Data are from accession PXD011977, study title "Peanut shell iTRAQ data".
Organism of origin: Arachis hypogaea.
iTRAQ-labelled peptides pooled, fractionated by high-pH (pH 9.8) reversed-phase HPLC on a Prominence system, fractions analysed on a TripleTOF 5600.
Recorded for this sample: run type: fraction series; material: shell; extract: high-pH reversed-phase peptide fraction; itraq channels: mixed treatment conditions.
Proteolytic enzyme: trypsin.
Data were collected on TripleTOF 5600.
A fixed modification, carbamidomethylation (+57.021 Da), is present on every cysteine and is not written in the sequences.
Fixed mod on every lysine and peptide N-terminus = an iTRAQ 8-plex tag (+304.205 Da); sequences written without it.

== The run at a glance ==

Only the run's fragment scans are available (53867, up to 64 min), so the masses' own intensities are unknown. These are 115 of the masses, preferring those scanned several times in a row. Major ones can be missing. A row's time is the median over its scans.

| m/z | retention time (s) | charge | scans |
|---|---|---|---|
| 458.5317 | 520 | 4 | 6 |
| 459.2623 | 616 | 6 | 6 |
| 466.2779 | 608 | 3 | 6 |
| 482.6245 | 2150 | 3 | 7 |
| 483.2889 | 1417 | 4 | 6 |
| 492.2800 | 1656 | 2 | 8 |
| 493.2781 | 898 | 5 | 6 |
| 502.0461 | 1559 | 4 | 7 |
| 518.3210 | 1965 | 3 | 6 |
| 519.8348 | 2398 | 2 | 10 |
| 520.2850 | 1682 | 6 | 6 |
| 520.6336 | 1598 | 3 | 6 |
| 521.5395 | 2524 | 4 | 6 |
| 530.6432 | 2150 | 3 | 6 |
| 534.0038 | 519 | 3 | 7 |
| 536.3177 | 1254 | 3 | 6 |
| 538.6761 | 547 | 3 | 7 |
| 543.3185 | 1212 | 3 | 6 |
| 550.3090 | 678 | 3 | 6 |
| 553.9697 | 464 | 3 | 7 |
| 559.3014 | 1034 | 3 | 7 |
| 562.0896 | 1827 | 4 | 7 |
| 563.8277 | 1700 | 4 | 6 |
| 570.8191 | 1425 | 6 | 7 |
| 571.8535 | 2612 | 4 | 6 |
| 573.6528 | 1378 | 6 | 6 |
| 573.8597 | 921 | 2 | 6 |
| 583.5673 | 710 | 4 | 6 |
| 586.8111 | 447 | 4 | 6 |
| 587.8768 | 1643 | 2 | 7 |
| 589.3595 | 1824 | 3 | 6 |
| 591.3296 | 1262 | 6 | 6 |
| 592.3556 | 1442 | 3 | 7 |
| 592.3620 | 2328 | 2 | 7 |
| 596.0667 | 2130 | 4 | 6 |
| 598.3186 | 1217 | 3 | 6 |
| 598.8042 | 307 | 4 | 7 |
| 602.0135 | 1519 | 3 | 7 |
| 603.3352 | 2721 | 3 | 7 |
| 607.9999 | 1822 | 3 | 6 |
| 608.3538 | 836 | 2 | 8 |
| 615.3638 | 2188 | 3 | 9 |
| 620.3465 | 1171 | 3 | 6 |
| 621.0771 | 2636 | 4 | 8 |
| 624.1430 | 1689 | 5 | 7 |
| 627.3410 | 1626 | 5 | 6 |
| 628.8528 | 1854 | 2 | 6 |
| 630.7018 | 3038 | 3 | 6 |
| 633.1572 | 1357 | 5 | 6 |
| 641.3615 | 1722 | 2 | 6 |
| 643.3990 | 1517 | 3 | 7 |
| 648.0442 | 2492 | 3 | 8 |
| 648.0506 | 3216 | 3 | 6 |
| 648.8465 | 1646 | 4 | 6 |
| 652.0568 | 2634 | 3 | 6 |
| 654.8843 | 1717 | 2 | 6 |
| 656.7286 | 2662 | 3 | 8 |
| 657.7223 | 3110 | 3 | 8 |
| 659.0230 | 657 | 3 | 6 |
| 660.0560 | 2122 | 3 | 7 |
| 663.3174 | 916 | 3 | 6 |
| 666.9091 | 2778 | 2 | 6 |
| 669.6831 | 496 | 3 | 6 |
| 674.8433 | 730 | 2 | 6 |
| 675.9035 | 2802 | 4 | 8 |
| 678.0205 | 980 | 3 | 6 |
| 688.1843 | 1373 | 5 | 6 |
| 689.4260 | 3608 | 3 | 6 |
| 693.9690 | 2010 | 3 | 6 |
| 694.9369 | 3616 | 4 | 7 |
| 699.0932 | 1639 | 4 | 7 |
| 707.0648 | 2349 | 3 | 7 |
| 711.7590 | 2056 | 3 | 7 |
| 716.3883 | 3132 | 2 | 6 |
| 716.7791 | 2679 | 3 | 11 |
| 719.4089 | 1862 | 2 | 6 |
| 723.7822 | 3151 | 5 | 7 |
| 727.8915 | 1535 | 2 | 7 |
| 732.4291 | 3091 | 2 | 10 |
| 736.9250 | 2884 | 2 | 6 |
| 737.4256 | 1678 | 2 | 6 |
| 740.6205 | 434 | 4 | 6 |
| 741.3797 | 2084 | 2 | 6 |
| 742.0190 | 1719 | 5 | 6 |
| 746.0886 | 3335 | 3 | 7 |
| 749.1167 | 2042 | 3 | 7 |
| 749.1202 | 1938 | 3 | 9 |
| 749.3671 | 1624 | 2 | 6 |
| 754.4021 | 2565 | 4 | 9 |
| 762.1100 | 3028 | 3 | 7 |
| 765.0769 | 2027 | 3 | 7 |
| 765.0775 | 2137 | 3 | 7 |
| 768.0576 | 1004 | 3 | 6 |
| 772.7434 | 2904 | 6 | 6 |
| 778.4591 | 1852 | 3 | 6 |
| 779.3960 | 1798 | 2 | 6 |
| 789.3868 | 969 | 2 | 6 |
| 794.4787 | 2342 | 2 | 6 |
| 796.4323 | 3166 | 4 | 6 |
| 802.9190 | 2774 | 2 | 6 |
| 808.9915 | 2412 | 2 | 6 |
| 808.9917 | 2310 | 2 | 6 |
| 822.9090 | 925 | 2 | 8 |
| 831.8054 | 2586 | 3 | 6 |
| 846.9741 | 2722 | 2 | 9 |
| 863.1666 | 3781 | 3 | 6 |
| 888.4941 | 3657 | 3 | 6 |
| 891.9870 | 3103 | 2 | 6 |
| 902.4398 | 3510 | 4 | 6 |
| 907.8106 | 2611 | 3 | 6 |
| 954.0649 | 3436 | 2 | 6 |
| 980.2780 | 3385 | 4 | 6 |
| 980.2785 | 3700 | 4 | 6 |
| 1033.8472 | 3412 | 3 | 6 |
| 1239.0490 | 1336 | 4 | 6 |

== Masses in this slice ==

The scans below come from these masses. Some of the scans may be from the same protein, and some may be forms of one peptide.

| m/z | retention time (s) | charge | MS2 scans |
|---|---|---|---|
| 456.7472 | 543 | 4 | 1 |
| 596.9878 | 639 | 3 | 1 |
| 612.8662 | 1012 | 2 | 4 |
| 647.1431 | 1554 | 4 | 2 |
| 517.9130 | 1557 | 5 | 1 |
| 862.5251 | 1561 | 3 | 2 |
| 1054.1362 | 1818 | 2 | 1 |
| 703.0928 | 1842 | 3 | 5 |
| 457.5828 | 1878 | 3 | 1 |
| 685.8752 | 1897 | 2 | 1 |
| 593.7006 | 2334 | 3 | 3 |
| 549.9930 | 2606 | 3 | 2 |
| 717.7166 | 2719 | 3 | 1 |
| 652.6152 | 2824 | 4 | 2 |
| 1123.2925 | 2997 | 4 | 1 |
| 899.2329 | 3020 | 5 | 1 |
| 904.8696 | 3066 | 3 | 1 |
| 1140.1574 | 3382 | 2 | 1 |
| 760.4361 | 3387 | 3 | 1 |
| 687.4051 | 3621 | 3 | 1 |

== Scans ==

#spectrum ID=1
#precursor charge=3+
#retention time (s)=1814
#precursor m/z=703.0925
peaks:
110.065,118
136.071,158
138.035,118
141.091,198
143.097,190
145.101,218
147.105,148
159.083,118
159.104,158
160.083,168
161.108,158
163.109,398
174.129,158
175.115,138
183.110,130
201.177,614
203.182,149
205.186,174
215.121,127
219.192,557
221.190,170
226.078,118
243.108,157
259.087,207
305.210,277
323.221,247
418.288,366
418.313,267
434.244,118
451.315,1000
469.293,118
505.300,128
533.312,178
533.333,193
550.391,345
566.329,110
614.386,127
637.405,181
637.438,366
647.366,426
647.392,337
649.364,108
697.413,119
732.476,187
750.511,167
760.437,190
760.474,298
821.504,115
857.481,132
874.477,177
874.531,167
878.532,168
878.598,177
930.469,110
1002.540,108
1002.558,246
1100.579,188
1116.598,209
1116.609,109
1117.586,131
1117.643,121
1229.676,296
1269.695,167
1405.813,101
Labelled peaks: y1 451.315, y2 550.391, y4 750.511, b2 533.333, b3 647.366, b4 760.437, b5 874.477, b6 1002.558, b7 1116.598, b8 1229.676, b5-NH3 857.481, b9-NH3 1269.695, prec-NH3^3 697.413, intact tag 305.210
Proposed peptide: IDNLNQNIGALSVK
Certainty: near certain, 99%
Other candidates: nothing close
Source protein: SWIM-type domain-containing protein (Ahy_A04g017250, A0A445DAI2)

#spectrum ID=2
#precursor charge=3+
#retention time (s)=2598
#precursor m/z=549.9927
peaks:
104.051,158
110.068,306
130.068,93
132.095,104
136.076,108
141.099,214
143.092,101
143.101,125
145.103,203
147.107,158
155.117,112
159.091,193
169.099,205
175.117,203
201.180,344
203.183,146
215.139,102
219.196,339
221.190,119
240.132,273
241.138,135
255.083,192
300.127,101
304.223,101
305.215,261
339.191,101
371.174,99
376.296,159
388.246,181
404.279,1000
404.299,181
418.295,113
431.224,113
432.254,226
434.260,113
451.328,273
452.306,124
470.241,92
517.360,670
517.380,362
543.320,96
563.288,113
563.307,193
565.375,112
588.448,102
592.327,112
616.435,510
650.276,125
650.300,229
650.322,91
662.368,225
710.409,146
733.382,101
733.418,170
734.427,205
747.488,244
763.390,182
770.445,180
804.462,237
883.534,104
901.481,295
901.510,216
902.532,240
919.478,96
Labelled peaks: y1 175.117, y4 432.254, y5 563.288, y6 662.368, y9 901.481, b1 404.279, b2 517.360, b3 616.435, b4 747.488, a3 588.448, internal-PAA 240.132, internal-MPAA 371.174, internal-PAAVM 470.241, immonium M 104.051
Proposed peptide: VLVMPAAVMGTVR
Certainty: near certain, 99%
Other candidates: nothing close
Source protein: Tr-type G domain-containing protein (Ahy_B03g061659, A0A444ZRF7)

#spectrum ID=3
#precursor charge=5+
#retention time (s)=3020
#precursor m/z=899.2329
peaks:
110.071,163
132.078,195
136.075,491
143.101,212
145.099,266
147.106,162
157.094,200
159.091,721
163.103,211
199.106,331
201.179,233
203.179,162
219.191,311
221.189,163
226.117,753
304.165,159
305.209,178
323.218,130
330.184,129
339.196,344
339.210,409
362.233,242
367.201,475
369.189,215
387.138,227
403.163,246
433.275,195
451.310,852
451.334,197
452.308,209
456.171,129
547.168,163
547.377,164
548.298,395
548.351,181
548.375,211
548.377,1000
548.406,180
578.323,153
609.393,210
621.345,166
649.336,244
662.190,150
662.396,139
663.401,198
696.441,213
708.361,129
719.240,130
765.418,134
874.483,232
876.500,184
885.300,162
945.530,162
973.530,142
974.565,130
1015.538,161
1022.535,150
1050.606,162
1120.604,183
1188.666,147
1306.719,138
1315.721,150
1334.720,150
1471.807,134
Labelled peaks: y1 451.310, y2 548.375, y7 1050.606, b1 362.233, b2 433.275, b3 548.298, b4 649.336, b7 973.530, b8 1120.604, b10 1334.720, b11 1471.807, b16^2 1022.535, a7 945.530, internal-PEC 387.138, internal-WTD 403.163, internal-PECC 547.168, internal-PECCN[Deamidated] 662.190, immonium H 110.071, immonium Y 136.075, immonium W 159.091
Proposed peptide: GADTPQVFTIHGLWTDYNDGTWPECCN[Deamidated]GPSFNPK at M+1
Certainty: long shot, 35%
Other candidates: GADTPQVFTIHGLWTDYNDGTWPECCNGPSFN[Deamidated]PK at M+1 [long shot, 25%]; GADTPQVFTIHGLWTDYNDGTWPECCNGPSFNPK at M+2 [long shot, 15%]
Source protein: Cytochrome b561 and DOMON domain-containing protein (Ahy_A02g009807, A0A445EI74), if the peptide is right

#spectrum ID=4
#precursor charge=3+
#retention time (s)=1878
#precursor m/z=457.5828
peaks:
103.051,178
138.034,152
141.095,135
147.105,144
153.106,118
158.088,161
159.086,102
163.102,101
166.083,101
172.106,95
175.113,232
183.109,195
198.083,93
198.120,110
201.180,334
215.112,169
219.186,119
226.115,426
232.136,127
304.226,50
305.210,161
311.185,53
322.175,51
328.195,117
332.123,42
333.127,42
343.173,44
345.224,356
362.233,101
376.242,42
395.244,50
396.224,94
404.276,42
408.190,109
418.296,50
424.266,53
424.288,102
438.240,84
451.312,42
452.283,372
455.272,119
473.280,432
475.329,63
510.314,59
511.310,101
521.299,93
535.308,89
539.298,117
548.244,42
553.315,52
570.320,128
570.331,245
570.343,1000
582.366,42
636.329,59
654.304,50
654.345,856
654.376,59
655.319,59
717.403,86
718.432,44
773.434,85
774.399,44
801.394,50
Labelled peaks: y3 345.224, y4 473.280, y5 570.331, y6 717.403, b1 452.283, b3 654.345, b4 801.394, y2-NH3 215.112, y3-NH3 328.195, y4-H2O 455.272, y5-NH3 553.315, b2-H2O 521.299, b3-H2O 636.329, a1 424.288, a2 511.310, internal-PQLG 396.224, intact tag 305.210
Proposed peptide: FSDFPQLGR
Certainty: near certain, 99%
Other candidates: nothing close
Source protein: Tr-type G domain-containing protein (Ahy_A03g010752, A0A445DNE3)

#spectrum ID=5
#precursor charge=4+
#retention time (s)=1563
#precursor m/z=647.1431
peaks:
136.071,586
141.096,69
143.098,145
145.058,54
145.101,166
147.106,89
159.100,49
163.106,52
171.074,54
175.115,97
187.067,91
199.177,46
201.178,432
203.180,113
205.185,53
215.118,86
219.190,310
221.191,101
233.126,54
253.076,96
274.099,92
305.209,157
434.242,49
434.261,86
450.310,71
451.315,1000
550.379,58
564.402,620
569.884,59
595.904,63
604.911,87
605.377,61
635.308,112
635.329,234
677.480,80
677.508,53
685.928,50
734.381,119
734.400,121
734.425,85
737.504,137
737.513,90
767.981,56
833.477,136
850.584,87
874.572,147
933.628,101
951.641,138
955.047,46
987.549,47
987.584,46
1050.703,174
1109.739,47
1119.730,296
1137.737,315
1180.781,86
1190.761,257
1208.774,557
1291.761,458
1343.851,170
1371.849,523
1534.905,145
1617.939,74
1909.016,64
Labelled peaks: y1 451.315, y2 564.402, y3 677.480, b1 737.513, b2 850.584, b3 951.641, b4 1050.703, b5 1137.737, b6 1208.774, b7 1371.849, b8 1534.905, b12 1909.016, b12^2 955.047, b3-H2O 933.628, b5-H2O 1119.730, b6-H2O 1190.761, b9-H2O 1617.939, a5 1109.739, a6 1180.781, a7 1343.851, internal-SGE 274.099, intact tag 305.209
Proposed peptide: KLTVSAYYTSGEIIK
Certainty: near certain, 99%
Other candidates: nothing close
Source protein: Legume lectin domain-containing protein (Ahy_B09g098661, A0A444XRU7)

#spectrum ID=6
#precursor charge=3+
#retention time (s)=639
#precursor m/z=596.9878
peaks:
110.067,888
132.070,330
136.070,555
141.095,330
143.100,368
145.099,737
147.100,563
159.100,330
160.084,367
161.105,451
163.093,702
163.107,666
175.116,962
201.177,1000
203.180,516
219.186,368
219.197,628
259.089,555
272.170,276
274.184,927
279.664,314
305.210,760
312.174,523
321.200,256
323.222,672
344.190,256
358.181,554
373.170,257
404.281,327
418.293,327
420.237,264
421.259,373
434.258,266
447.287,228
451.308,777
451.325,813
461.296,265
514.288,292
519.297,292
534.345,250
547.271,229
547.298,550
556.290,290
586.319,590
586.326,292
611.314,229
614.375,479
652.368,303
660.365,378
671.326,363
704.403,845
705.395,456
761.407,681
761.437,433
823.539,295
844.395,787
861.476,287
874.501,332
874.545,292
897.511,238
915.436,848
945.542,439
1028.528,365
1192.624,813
Labelled peaks: y1 175.116, y2 274.184, y5 547.271, y6 660.365, y7 761.407, y8 874.501, y9 945.542, b3 586.326, b4^2 358.181, b5 844.395, b6 915.436, b7 1028.528, b8-H2O^2 556.290, a2 421.259, internal-GTDV 373.170, immonium H 110.067, intact tag 305.210
Proposed peptide: GSHEEALTIGTDVR
Certainty: near certain, 99%
Other candidates: nothing close
Source protein: Phytochrome (phyB, A0A109NWZ2)

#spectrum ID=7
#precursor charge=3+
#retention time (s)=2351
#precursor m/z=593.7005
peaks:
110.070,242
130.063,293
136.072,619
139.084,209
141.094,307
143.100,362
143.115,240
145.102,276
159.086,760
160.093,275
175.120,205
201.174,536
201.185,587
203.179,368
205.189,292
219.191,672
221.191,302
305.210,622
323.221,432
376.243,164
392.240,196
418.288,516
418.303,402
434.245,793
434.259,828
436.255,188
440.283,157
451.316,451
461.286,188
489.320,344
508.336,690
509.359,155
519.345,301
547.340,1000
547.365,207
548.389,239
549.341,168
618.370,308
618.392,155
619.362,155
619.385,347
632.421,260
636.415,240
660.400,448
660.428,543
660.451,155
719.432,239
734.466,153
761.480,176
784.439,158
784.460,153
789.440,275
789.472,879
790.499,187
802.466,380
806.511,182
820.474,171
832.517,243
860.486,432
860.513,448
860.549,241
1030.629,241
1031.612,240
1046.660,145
Labelled peaks: y1 451.316, y2 508.336, y3 636.415, y5 806.511, b1 434.259, b2 547.340, b3 660.428, b4 789.472, b5 860.513, b7 1030.629, y3-H2O 618.392, y3-NH3 619.362, a2 519.345, a3 632.421, a4 761.480, a5 832.517
Proposed peptide: ELIEALGLQGK
Certainty: near certain, 99%
Other candidates: nothing close
Source protein: Protoporphyrinogen oxidase (Ahy_B06g084835, A0A444YSV7)

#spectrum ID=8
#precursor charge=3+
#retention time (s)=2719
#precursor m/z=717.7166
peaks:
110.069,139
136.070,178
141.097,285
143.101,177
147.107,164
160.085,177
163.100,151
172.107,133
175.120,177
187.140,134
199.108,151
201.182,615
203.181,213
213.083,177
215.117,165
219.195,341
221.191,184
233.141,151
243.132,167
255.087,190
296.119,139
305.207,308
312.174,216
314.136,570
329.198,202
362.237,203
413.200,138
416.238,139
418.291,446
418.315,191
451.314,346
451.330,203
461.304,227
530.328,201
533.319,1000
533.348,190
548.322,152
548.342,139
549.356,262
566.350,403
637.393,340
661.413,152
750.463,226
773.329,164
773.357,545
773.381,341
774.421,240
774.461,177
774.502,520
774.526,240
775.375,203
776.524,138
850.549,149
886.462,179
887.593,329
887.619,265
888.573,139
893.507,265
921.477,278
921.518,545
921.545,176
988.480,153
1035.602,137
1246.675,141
Labelled peaks: y1 175.120, y3 329.198, y8 773.357, b1 418.291, b2 533.319, b5 774.421, y2-NH3 215.117, b9-H2O 1246.675
Proposed peptide: IDPSGFLETLGGNESPGR at M+1
Certainty: long shot, 30%
Other candidates: nothing close
Source protein: Tr-type G domain-containing protein (Ahy_A03g010752, A0A445DNE3), if the peptide is right

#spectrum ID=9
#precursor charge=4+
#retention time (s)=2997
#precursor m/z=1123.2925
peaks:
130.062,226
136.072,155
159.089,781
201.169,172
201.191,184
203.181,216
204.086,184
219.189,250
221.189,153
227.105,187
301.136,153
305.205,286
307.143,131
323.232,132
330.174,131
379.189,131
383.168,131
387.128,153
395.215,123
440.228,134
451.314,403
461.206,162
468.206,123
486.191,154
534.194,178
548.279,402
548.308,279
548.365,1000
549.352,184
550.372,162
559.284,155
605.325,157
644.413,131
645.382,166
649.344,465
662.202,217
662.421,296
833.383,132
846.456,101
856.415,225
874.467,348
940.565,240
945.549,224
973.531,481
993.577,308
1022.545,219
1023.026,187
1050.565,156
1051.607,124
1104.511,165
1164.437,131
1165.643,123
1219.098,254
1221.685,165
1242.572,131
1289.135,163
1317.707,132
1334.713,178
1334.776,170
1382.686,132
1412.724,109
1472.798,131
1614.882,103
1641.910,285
Labelled peaks: y1 451.314, y2 548.365, y3 662.421, y6 993.577, b3 548.308, b4 649.344, b6 874.467, b7 973.531, b10 1334.713, b13 1641.910, b16^2 1022.545, y3-H2O 644.413, y3-NH3 645.382, b10-NH3 1317.707, b21-NH3^2 1289.135, immonium W 159.089
Proposed peptide: GADTPQVFTIHGLWTDYNDGTWPECCNGPSFNPK
Certainty: very likely, 90%
Other candidates: nothing close
Source protein: Cytochrome b561 and DOMON domain-containing protein (Ahy_A02g009807, A0A445EI74)

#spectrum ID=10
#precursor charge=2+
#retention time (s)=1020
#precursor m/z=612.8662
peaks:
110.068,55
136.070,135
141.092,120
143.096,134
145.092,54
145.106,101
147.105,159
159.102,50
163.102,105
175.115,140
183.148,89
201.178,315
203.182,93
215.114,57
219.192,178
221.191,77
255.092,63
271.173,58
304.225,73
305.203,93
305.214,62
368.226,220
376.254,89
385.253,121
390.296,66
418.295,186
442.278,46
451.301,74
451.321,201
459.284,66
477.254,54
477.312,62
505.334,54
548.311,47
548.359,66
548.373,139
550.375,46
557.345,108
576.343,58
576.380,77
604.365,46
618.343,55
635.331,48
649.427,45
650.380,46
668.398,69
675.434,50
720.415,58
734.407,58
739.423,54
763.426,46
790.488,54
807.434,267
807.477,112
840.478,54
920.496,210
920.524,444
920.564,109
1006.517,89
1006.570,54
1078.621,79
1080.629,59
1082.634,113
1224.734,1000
Labelled peaks: y3 385.253, y5 557.345, y6 720.415, y7 807.434, b1 418.295, b2 505.334, b3 668.398, b4 739.423, b5 840.478, y2-NH3 271.173, y3-NH3 368.226, b3-H2O 650.380, a1 390.296, prec 1224.734, intact tag 305.214
Proposed peptide: LSYATPIR
Certainty: near certain, 99%
Other candidates: nothing close
Source protein: Legume lectin domain-containing protein (Ahy_B09g098661, A0A444XRU7)

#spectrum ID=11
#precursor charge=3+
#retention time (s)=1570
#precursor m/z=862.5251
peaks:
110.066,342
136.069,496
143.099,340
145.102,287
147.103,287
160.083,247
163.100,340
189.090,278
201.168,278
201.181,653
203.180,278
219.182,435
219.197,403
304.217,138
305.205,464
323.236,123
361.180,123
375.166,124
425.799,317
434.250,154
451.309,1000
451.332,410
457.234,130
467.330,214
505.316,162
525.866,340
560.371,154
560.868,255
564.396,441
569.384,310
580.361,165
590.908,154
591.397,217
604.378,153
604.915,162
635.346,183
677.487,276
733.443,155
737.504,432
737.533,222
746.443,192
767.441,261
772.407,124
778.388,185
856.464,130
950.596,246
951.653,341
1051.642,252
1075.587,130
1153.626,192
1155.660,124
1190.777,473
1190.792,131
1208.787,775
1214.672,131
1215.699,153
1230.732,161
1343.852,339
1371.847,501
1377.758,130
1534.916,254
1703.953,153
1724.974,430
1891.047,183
Same neutral mass as scan 5, at another charge and at about the same time. The peaks in common include that scan's b1, b3, b6, b7, b8, y1, y2 and y3.
Labelled peaks: y1 451.309, y2 564.396, y3 677.487, y6 950.596, y7 1051.642, y8 1214.672, y9 1377.758, b1 737.504, b2^2 425.799, b3 951.653, b4^2 525.866, b5^2 569.384, b6 1208.787, b7 1371.847, b8 1534.916, b5-H2O^2 560.371, b5-NH3^2 560.868, b6-H2O 1190.777, b12-H2O 1891.047, a7 1343.852
Proposed peptide: KLTVSAYYTSGEIIK
Certainty: near certain, 99%
Other candidates: nothing close
Source protein: Legume lectin domain-containing protein (Ahy_B09g098661, A0A444XRU7)

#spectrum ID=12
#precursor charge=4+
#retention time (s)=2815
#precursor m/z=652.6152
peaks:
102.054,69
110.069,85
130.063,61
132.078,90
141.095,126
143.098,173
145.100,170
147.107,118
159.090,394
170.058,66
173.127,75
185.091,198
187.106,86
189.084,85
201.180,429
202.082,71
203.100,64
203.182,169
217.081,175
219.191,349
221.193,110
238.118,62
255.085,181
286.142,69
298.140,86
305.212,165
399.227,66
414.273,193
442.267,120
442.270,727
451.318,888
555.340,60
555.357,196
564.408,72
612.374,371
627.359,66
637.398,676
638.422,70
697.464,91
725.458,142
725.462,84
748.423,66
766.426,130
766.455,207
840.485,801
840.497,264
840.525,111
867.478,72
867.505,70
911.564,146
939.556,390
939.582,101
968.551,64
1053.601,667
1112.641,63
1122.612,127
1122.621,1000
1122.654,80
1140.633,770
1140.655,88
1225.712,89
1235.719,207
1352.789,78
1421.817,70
Labelled peaks: y1 451.318, y2 637.398, y3 766.426, y4 867.478, y5 968.551, b1 442.270, b2 555.357, b3 612.374, b4 725.462, b5 840.485, b6 939.556, b7 1053.601, b8 1140.633, b9^2 627.359, b10 1352.789, y3-H2O 748.423, b8-H2O 1122.621, b9-H2O 1235.719, b11-H2O 1421.817, a1 414.273, a4 697.464, a6 911.564, a8 1112.641, internal-VS 187.106, internal-NS 202.082, internal-SE 217.081, internal-GID 286.142, internal-IGID 399.227, immonium E 102.054, immonium H 110.069, immonium W 159.090, intact tag 305.212
Proposed peptide: HIGIDVNSIVSEATTEWK
Certainty: near certain, 99%
Other candidates: nothing close
Source protein: Legume lectin domain-containing protein (Ahy_B09g098661, A0A444XRU7)

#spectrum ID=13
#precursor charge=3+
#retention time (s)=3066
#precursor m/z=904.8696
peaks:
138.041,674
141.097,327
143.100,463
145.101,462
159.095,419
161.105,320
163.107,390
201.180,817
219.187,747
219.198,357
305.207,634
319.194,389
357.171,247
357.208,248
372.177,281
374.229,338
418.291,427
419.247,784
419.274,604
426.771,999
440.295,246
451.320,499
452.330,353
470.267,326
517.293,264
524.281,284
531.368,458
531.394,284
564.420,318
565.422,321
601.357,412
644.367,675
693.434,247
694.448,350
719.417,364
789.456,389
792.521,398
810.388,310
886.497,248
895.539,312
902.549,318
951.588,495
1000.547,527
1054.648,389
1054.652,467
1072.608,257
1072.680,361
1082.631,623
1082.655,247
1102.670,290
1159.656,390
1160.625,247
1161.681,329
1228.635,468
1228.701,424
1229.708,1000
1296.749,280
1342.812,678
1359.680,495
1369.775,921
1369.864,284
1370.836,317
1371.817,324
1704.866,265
Labelled peaks: y10 1072.608, y11 1159.656, y13 1369.775, b2^2 426.771, b4 1082.655, b5 1229.708, b6 1342.812, a4 1054.652
Proposed peptide: KDVMFLPISGLIGTNLQTR at M+1
Certainty: likely, 75%
Other candidates: nothing close
Source protein: Tr-type G domain-containing protein (Ahy_A03g010752, A0A445DNE3), if the peptide is right

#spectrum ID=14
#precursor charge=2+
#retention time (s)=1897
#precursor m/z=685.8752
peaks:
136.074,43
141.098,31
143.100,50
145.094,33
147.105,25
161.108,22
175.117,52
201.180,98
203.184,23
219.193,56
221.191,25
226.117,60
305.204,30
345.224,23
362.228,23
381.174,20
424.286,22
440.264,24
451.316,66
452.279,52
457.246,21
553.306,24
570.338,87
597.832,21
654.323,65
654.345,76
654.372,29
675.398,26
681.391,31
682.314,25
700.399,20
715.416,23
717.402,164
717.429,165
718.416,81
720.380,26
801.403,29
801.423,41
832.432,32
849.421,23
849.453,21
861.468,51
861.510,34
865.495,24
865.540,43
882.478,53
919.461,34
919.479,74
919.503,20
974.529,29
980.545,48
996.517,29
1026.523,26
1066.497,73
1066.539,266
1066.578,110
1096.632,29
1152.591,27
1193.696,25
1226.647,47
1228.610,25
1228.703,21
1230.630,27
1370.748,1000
Same neutral mass as scan 4, at another charge and at about the same time. Shared peaks include scan 4's b1, b3, b4, y3, y5 and y6.
Labelled peaks: y1 175.117, y3 345.224, y5 570.338, y6 717.402, y7 832.432, y8 919.461, b1 452.279, b3 654.345, b4 801.403, b6 1026.523, y5-NH3 553.306, a1 424.286
Proposed peptide: FSDFPQLGR
Certainty: near certain, 99%
Other candidates: nothing close
Source protein: Tr-type G domain-containing protein (Ahy_A03g010752, A0A445DNE3)

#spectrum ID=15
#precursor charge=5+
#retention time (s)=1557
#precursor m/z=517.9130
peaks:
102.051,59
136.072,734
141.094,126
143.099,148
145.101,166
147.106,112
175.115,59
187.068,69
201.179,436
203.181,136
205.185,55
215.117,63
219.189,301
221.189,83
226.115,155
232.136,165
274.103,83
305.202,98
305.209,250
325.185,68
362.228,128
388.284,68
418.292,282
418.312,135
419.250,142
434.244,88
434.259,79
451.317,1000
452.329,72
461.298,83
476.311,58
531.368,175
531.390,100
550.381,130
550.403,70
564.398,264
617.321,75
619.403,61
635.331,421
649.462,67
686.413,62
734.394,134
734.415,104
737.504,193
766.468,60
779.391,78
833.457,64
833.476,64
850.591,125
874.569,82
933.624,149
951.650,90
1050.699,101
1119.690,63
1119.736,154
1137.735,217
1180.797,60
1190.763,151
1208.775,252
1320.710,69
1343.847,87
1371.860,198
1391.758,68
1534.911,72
The same neutral mass as scan 5, at another charge and at about the same time. Recurring here: that scan's b3, b4, b5, b6, b7, b8, y1 and y2.
Labelled peaks: y1 451.317, y2 564.398, b1 737.504, b2 850.591, b3 951.650, b4 1050.699, b5 1137.735, b6 1208.775, b7 1371.860, b7^2 686.413, b8 1534.911, b3-H2O 933.624, b5-H2O 1119.736, b6-H2O 1190.763, a7 1343.847, internal-SGE 274.103, intact tag 305.209
Proposed peptide: KLTVSAYYTSGEIIK
Certainty: near certain, 99%
Other candidates: nothing close
Source protein: Legume lectin domain-containing protein (Ahy_B09g098661, A0A444XRU7)

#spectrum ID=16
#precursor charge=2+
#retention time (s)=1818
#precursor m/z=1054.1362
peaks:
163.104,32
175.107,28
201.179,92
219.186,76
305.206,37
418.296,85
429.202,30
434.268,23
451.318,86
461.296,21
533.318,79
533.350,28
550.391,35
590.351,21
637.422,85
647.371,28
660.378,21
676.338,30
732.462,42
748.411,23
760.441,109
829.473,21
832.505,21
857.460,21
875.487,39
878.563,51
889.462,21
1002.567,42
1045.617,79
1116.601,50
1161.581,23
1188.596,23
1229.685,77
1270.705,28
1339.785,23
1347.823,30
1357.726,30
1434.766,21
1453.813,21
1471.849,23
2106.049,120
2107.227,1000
The same neutral mass as scan 1, in a different charge state and at about the same time. The peaks in common include that scan's b3, b4, b6, b7, b8, y1 and y2.
Labelled peaks: y1 451.318, y2 550.391, y3 637.422, y6 878.563, b1 418.296, b2 533.318, b3 647.371, b4 760.441, b6 1002.567, b7 1116.601, b8 1229.685, b10 1357.726, y2-NH3 533.350, b5-NH3 857.460, b11-NH3 1453.813, a4 732.462, prec-NH3^2 1045.617, prec 2107.227
Proposed peptide: IDNLNQNIGALSVK
Certainty: near certain, 99%
Other candidates: nothing close
Source protein: SWIM-type domain-containing protein (Ahy_A04g017250, A0A445DAI2)

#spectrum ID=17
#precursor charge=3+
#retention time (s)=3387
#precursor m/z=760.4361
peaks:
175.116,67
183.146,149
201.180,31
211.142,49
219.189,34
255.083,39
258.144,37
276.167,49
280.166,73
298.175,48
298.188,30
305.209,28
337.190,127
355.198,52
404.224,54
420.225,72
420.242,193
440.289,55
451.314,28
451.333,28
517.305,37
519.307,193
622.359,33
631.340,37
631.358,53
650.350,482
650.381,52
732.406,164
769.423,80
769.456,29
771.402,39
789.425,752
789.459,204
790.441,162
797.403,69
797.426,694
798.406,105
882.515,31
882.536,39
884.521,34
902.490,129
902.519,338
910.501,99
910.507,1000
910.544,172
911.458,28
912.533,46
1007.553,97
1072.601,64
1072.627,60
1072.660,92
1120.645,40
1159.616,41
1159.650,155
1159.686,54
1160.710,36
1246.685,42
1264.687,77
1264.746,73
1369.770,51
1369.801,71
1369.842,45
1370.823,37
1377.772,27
Labelled peaks: y1 175.116, y2 276.167, y3 404.224, y4 517.305, y5 631.358, y6 732.406, y7 789.425, y8 902.519, y10 1072.601, y11 1159.650, y13 1369.770, b1 420.242, b2 519.307, b3 650.350, b4 797.426, b5 910.501, b6 1007.553, b7 1120.645, b9 1264.687, b10 1377.772, y7-H2O 771.402, b9-H2O 1246.685, a3 622.359, a4 769.423, internal-LP 211.142, internal-ISG 258.144, internal-PIS-H2O 280.166, internal-PIS 298.175, internal-PISG 355.198
Proposed peptide: DVMFLPISGLIGTNLQTR
Certainty: near certain, 99%
Other candidates: nothing close
Source protein: Tr-type G domain-containing protein (Ahy_A03g010752, A0A445DNE3)

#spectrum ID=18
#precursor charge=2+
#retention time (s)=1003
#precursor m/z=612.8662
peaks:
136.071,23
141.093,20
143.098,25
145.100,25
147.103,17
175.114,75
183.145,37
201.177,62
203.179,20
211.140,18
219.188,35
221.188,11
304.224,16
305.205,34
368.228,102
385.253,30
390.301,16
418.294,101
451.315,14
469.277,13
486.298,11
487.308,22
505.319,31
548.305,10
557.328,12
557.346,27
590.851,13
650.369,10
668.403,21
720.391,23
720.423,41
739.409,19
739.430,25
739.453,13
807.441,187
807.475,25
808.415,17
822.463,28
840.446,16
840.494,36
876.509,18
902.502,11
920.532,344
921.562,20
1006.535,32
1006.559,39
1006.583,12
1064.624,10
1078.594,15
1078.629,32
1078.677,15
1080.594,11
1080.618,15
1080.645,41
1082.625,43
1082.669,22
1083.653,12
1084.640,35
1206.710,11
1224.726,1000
Same precursor as scan 10 and at about the same time. Recurring here: that scan's b1, b3, b4, y3, y5 and y7.
Labelled peaks: y1 175.114, y3 385.253, y4 486.298, y5 557.346, y6 720.391, y7 807.441, b1 418.294, b2 505.319, b3 668.403, b4 739.430, y3-NH3 368.228, y4-NH3 469.277, b2-H2O 487.308, b3-H2O 650.369, b5-H2O 822.463, a1 390.301
Proposed peptide: LSYATPIR
Certainty: near certain, 99%
Other candidates: nothing close
Source protein: Legume lectin domain-containing protein (Ahy_B09g098661, A0A444XRU7)

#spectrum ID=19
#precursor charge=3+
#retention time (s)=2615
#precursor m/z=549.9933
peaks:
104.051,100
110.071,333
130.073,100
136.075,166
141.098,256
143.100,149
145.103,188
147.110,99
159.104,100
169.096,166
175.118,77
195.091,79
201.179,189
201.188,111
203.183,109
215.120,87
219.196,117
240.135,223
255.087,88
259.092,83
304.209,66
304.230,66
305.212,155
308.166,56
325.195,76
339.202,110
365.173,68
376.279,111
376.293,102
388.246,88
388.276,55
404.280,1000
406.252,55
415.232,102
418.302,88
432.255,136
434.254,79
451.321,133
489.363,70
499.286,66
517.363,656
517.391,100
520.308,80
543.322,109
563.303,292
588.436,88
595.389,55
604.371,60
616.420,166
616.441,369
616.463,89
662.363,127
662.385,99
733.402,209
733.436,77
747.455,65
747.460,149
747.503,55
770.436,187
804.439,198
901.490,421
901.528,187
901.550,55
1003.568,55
Same precursor as scan 2 and at about the same time. Shared peaks include that scan's b1, b2, y1, y4, y6 and y9.
Labelled peaks: y1 175.118, y4 432.255, y5 563.303, y6 662.363, y7 733.402, y8 804.439, y9 901.490, b1 404.280, b2 517.363, y4-NH3 415.232, a2 489.363, a3 588.436, internal-PA 169.096, internal-PAA 240.135, internal-PAAV 339.202, immonium M 104.051, intact tag 305.212
Proposed peptide: VLVMPAAVMGTVR
Certainty: near certain, 99%
Other candidates: nothing close
Source protein: Tr-type G domain-containing protein (Ahy_B03g061659, A0A444ZRF7)

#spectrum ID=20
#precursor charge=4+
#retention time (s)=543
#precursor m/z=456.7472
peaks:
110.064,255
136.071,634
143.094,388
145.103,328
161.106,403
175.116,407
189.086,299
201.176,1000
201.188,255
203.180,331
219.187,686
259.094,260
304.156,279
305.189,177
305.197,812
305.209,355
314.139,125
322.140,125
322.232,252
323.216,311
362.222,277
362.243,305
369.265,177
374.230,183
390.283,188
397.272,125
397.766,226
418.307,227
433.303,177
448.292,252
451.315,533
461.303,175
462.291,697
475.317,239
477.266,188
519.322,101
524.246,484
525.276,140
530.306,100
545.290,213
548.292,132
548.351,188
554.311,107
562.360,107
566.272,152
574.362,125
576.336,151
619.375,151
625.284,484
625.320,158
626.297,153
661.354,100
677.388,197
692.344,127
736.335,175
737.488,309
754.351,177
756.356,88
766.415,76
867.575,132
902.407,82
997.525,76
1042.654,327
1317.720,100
Labelled peaks: y1 175.116, y2 304.156, y4 524.246, y5 625.284, y6 754.351, b1^2 369.265, b2^2 397.766, b3^2 462.291, y6-H2O 736.335, intact tag 305.209
Proposed peptide: KGEFETGYER
Certainty: near certain, 99%
Other candidates: nothing close
Source protein: Tr-type G domain-containing protein (Ahy_A03g010752, A0A445DNE3)

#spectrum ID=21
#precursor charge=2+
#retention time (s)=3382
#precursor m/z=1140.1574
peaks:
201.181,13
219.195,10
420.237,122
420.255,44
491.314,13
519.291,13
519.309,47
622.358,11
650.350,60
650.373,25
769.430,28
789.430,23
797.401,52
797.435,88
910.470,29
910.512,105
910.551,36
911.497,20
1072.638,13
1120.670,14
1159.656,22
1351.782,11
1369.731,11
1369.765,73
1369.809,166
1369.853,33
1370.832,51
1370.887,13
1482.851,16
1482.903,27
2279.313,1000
Same neutral mass as scan 17, at another charge and at about the same time. Shared peaks include scan 17's b1, b2, b3, b5, y7, y11 and y13.
Labelled peaks: y7 789.430, y11 1159.656, y13 1369.765, y14 1482.851, b1 420.237, b2 519.309, b3 650.350, b5 910.512, y13-H2O 1351.782, a2 491.314, a3 622.358
Proposed peptide: DVMFLPISGLIGTNLQTR
Certainty: very likely, 90%
Other candidates: nothing close
Source protein: Tr-type G domain-containing protein (Ahy_A03g010752, A0A445DNE3)

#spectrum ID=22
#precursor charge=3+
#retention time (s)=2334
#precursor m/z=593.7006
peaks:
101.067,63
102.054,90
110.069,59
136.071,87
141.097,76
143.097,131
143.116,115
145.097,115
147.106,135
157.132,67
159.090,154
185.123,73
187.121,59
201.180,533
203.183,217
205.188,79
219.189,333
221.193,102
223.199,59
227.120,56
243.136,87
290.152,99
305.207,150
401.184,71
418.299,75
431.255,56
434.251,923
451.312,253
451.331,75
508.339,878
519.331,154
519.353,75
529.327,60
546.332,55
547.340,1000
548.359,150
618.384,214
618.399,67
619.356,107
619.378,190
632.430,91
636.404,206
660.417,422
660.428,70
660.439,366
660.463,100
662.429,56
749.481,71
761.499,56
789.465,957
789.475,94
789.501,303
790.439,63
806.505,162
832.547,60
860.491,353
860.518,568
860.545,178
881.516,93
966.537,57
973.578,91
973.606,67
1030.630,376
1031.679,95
Same precursor as scan 7 and at about the same time. Shared peaks include scan 7's b1, b2, b3, b4, y1, y2, y3 and y5.
Labelled peaks: y1 451.312, y2 508.339, y3 636.404, y4 749.481, y5 806.505, b1 434.251, b2 547.340, b3 660.428, b4 789.465, b5 860.491, b6 973.578, y3-H2O 618.384, y3-NH3 619.378, y5-NH3 789.475, y7-NH3 973.606, b2-H2O 529.327, a2 519.353, a3 632.430, internal-IE 243.136, immonium E 102.054
Proposed peptide: ELIEALGLQGK
Certainty: near certain, 99%
Other candidates: nothing close
Source protein: Protoporphyrinogen oxidase (Ahy_B06g084835, A0A444YSV7)

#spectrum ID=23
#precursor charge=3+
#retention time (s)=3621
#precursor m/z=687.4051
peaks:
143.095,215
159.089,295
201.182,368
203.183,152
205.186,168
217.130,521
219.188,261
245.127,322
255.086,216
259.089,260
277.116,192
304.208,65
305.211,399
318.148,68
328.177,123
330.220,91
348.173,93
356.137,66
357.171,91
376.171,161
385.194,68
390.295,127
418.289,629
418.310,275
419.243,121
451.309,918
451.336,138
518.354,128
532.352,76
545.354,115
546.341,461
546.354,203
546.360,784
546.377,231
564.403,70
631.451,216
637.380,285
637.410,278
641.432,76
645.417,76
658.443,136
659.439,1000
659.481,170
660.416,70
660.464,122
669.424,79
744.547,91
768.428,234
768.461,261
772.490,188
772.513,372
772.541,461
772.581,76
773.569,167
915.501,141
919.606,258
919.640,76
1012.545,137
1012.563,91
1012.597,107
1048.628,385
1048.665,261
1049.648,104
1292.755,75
Labelled peaks: y3 768.428, y4 915.501, y5 1012.563, b1 418.289, b2 546.354, b3 659.439, b4 772.513, b5 919.606, b6 1048.628, b8 1292.755, b3-H2O 641.432, a1 390.295, a2 518.354, a3 631.451, immonium W 159.089, intact tag 305.211
Proposed peptide: IQLIFEPFMWK
Certainty: near certain, 99%
Other candidates: nothing close
Source protein: Protoporphyrinogen oxidase (Ahy_B06g084835, A0A444YSV7)

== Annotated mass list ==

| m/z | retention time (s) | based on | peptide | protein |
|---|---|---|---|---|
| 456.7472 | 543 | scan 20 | KGEFETGYER | Tr-type G domain-containing protein (A0A445DNE3) |
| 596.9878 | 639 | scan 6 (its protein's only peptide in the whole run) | GSHEEALTIGTDVR | phyB (rests on one peptide) |
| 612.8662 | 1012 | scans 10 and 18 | LSYATPIR | Legume lectin domain-containing protein (A0A444XRU7) |
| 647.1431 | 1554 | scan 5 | KLTVSAYYTSGEIIK | Legume lectin domain-containing protein (A0A444XRU7) |
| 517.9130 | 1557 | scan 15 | KLTVSAYYTSGEIIK | Legume lectin domain-containing protein (A0A444XRU7) |
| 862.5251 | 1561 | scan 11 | KLTVSAYYTSGEIIK | Legume lectin domain-containing protein (A0A444XRU7) |
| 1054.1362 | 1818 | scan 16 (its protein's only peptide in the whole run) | IDNLNQNIGALSVK | SWIM-type domain-containing protein (A0A445DAI2) (rests on one peptide) |
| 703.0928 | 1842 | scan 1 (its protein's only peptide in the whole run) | IDNLNQNIGALSVK | SWIM-type domain-containing protein (A0A445DAI2) (rests on one peptide) |
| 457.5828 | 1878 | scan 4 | FSDFPQLGR | Tr-type G domain-containing protein (A0A445DNE3) |
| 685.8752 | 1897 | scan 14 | FSDFPQLGR | Tr-type G domain-containing protein (A0A445DNE3) |
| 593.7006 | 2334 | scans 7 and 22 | ELIEALGLQGK | Protoporphyrinogen oxidase (A0A444YSV7) |
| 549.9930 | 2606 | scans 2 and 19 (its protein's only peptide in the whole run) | VLVMPAAVMGTVR | Tr-type G domain-containing protein (A0A444ZRF7) (rests on one peptide) |
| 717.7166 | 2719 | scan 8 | IDPSGFLETLGGNESPGR at M+1 (only a guess) | Tr-type G domain-containing protein (A0A445DNE3), if the peptide is right |
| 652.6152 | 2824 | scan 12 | HIGIDVNSIVSEATTEWK | Legume lectin domain-containing protein (A0A444XRU7) |
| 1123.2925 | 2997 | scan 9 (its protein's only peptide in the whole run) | GADTPQVFTIHGLWTDYNDGTWPECCNGPSFNPK | Cytochrome b561 and DOMON domain-containing protein (A0A445EI74) (rests on one peptide) |
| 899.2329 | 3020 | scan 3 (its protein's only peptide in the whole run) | GADTPQVFTIHGLWTDYNDGTWPECCN[Deamidated]GPSFNPK at M+1 (only a guess) | Cytochrome b561 and DOMON domain-containing protein (A0A445EI74), if the peptide is right (rests on one peptide) |
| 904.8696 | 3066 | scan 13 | KDVMFLPISGLIGTNLQTR at M+1 (uncertain) | Tr-type G domain-containing protein (A0A445DNE3), if the peptide is right |
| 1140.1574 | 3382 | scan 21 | DVMFLPISGLIGTNLQTR | Tr-type G domain-containing protein (A0A445DNE3) |
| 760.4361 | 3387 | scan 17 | DVMFLPISGLIGTNLQTR | Tr-type G domain-containing protein (A0A445DNE3) |
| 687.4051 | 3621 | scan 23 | IQLIFEPFMWK | Protoporphyrinogen oxidase (A0A444YSV7) |

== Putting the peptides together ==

- Scans 4, 14, 17, 20 and 21: 3 peptides of Tr-type G domain-containing protein (Ahy_A03g010752, A0A445DNE3). These scans cover residues 200-209, 268-285 and 485-493 of its 792 residues. Scans 8 and 13 may belong here too.
- Scans 5, 10, 11, 12, 15 and 18: 3 peptides of Legume lectin domain-containing protein (Ahy_B09g098661, A0A444XRU7). These scans cover residues 81-88, 175-192 and 212-226 of its 320 residues.
- Scans 7, 22 and 23: 2 peptides of Protoporphyrinogen oxidase (Ahy_B06g084835, A0A444YSV7). These scans cover residues 78-88 and 142-152 of its 519 residues.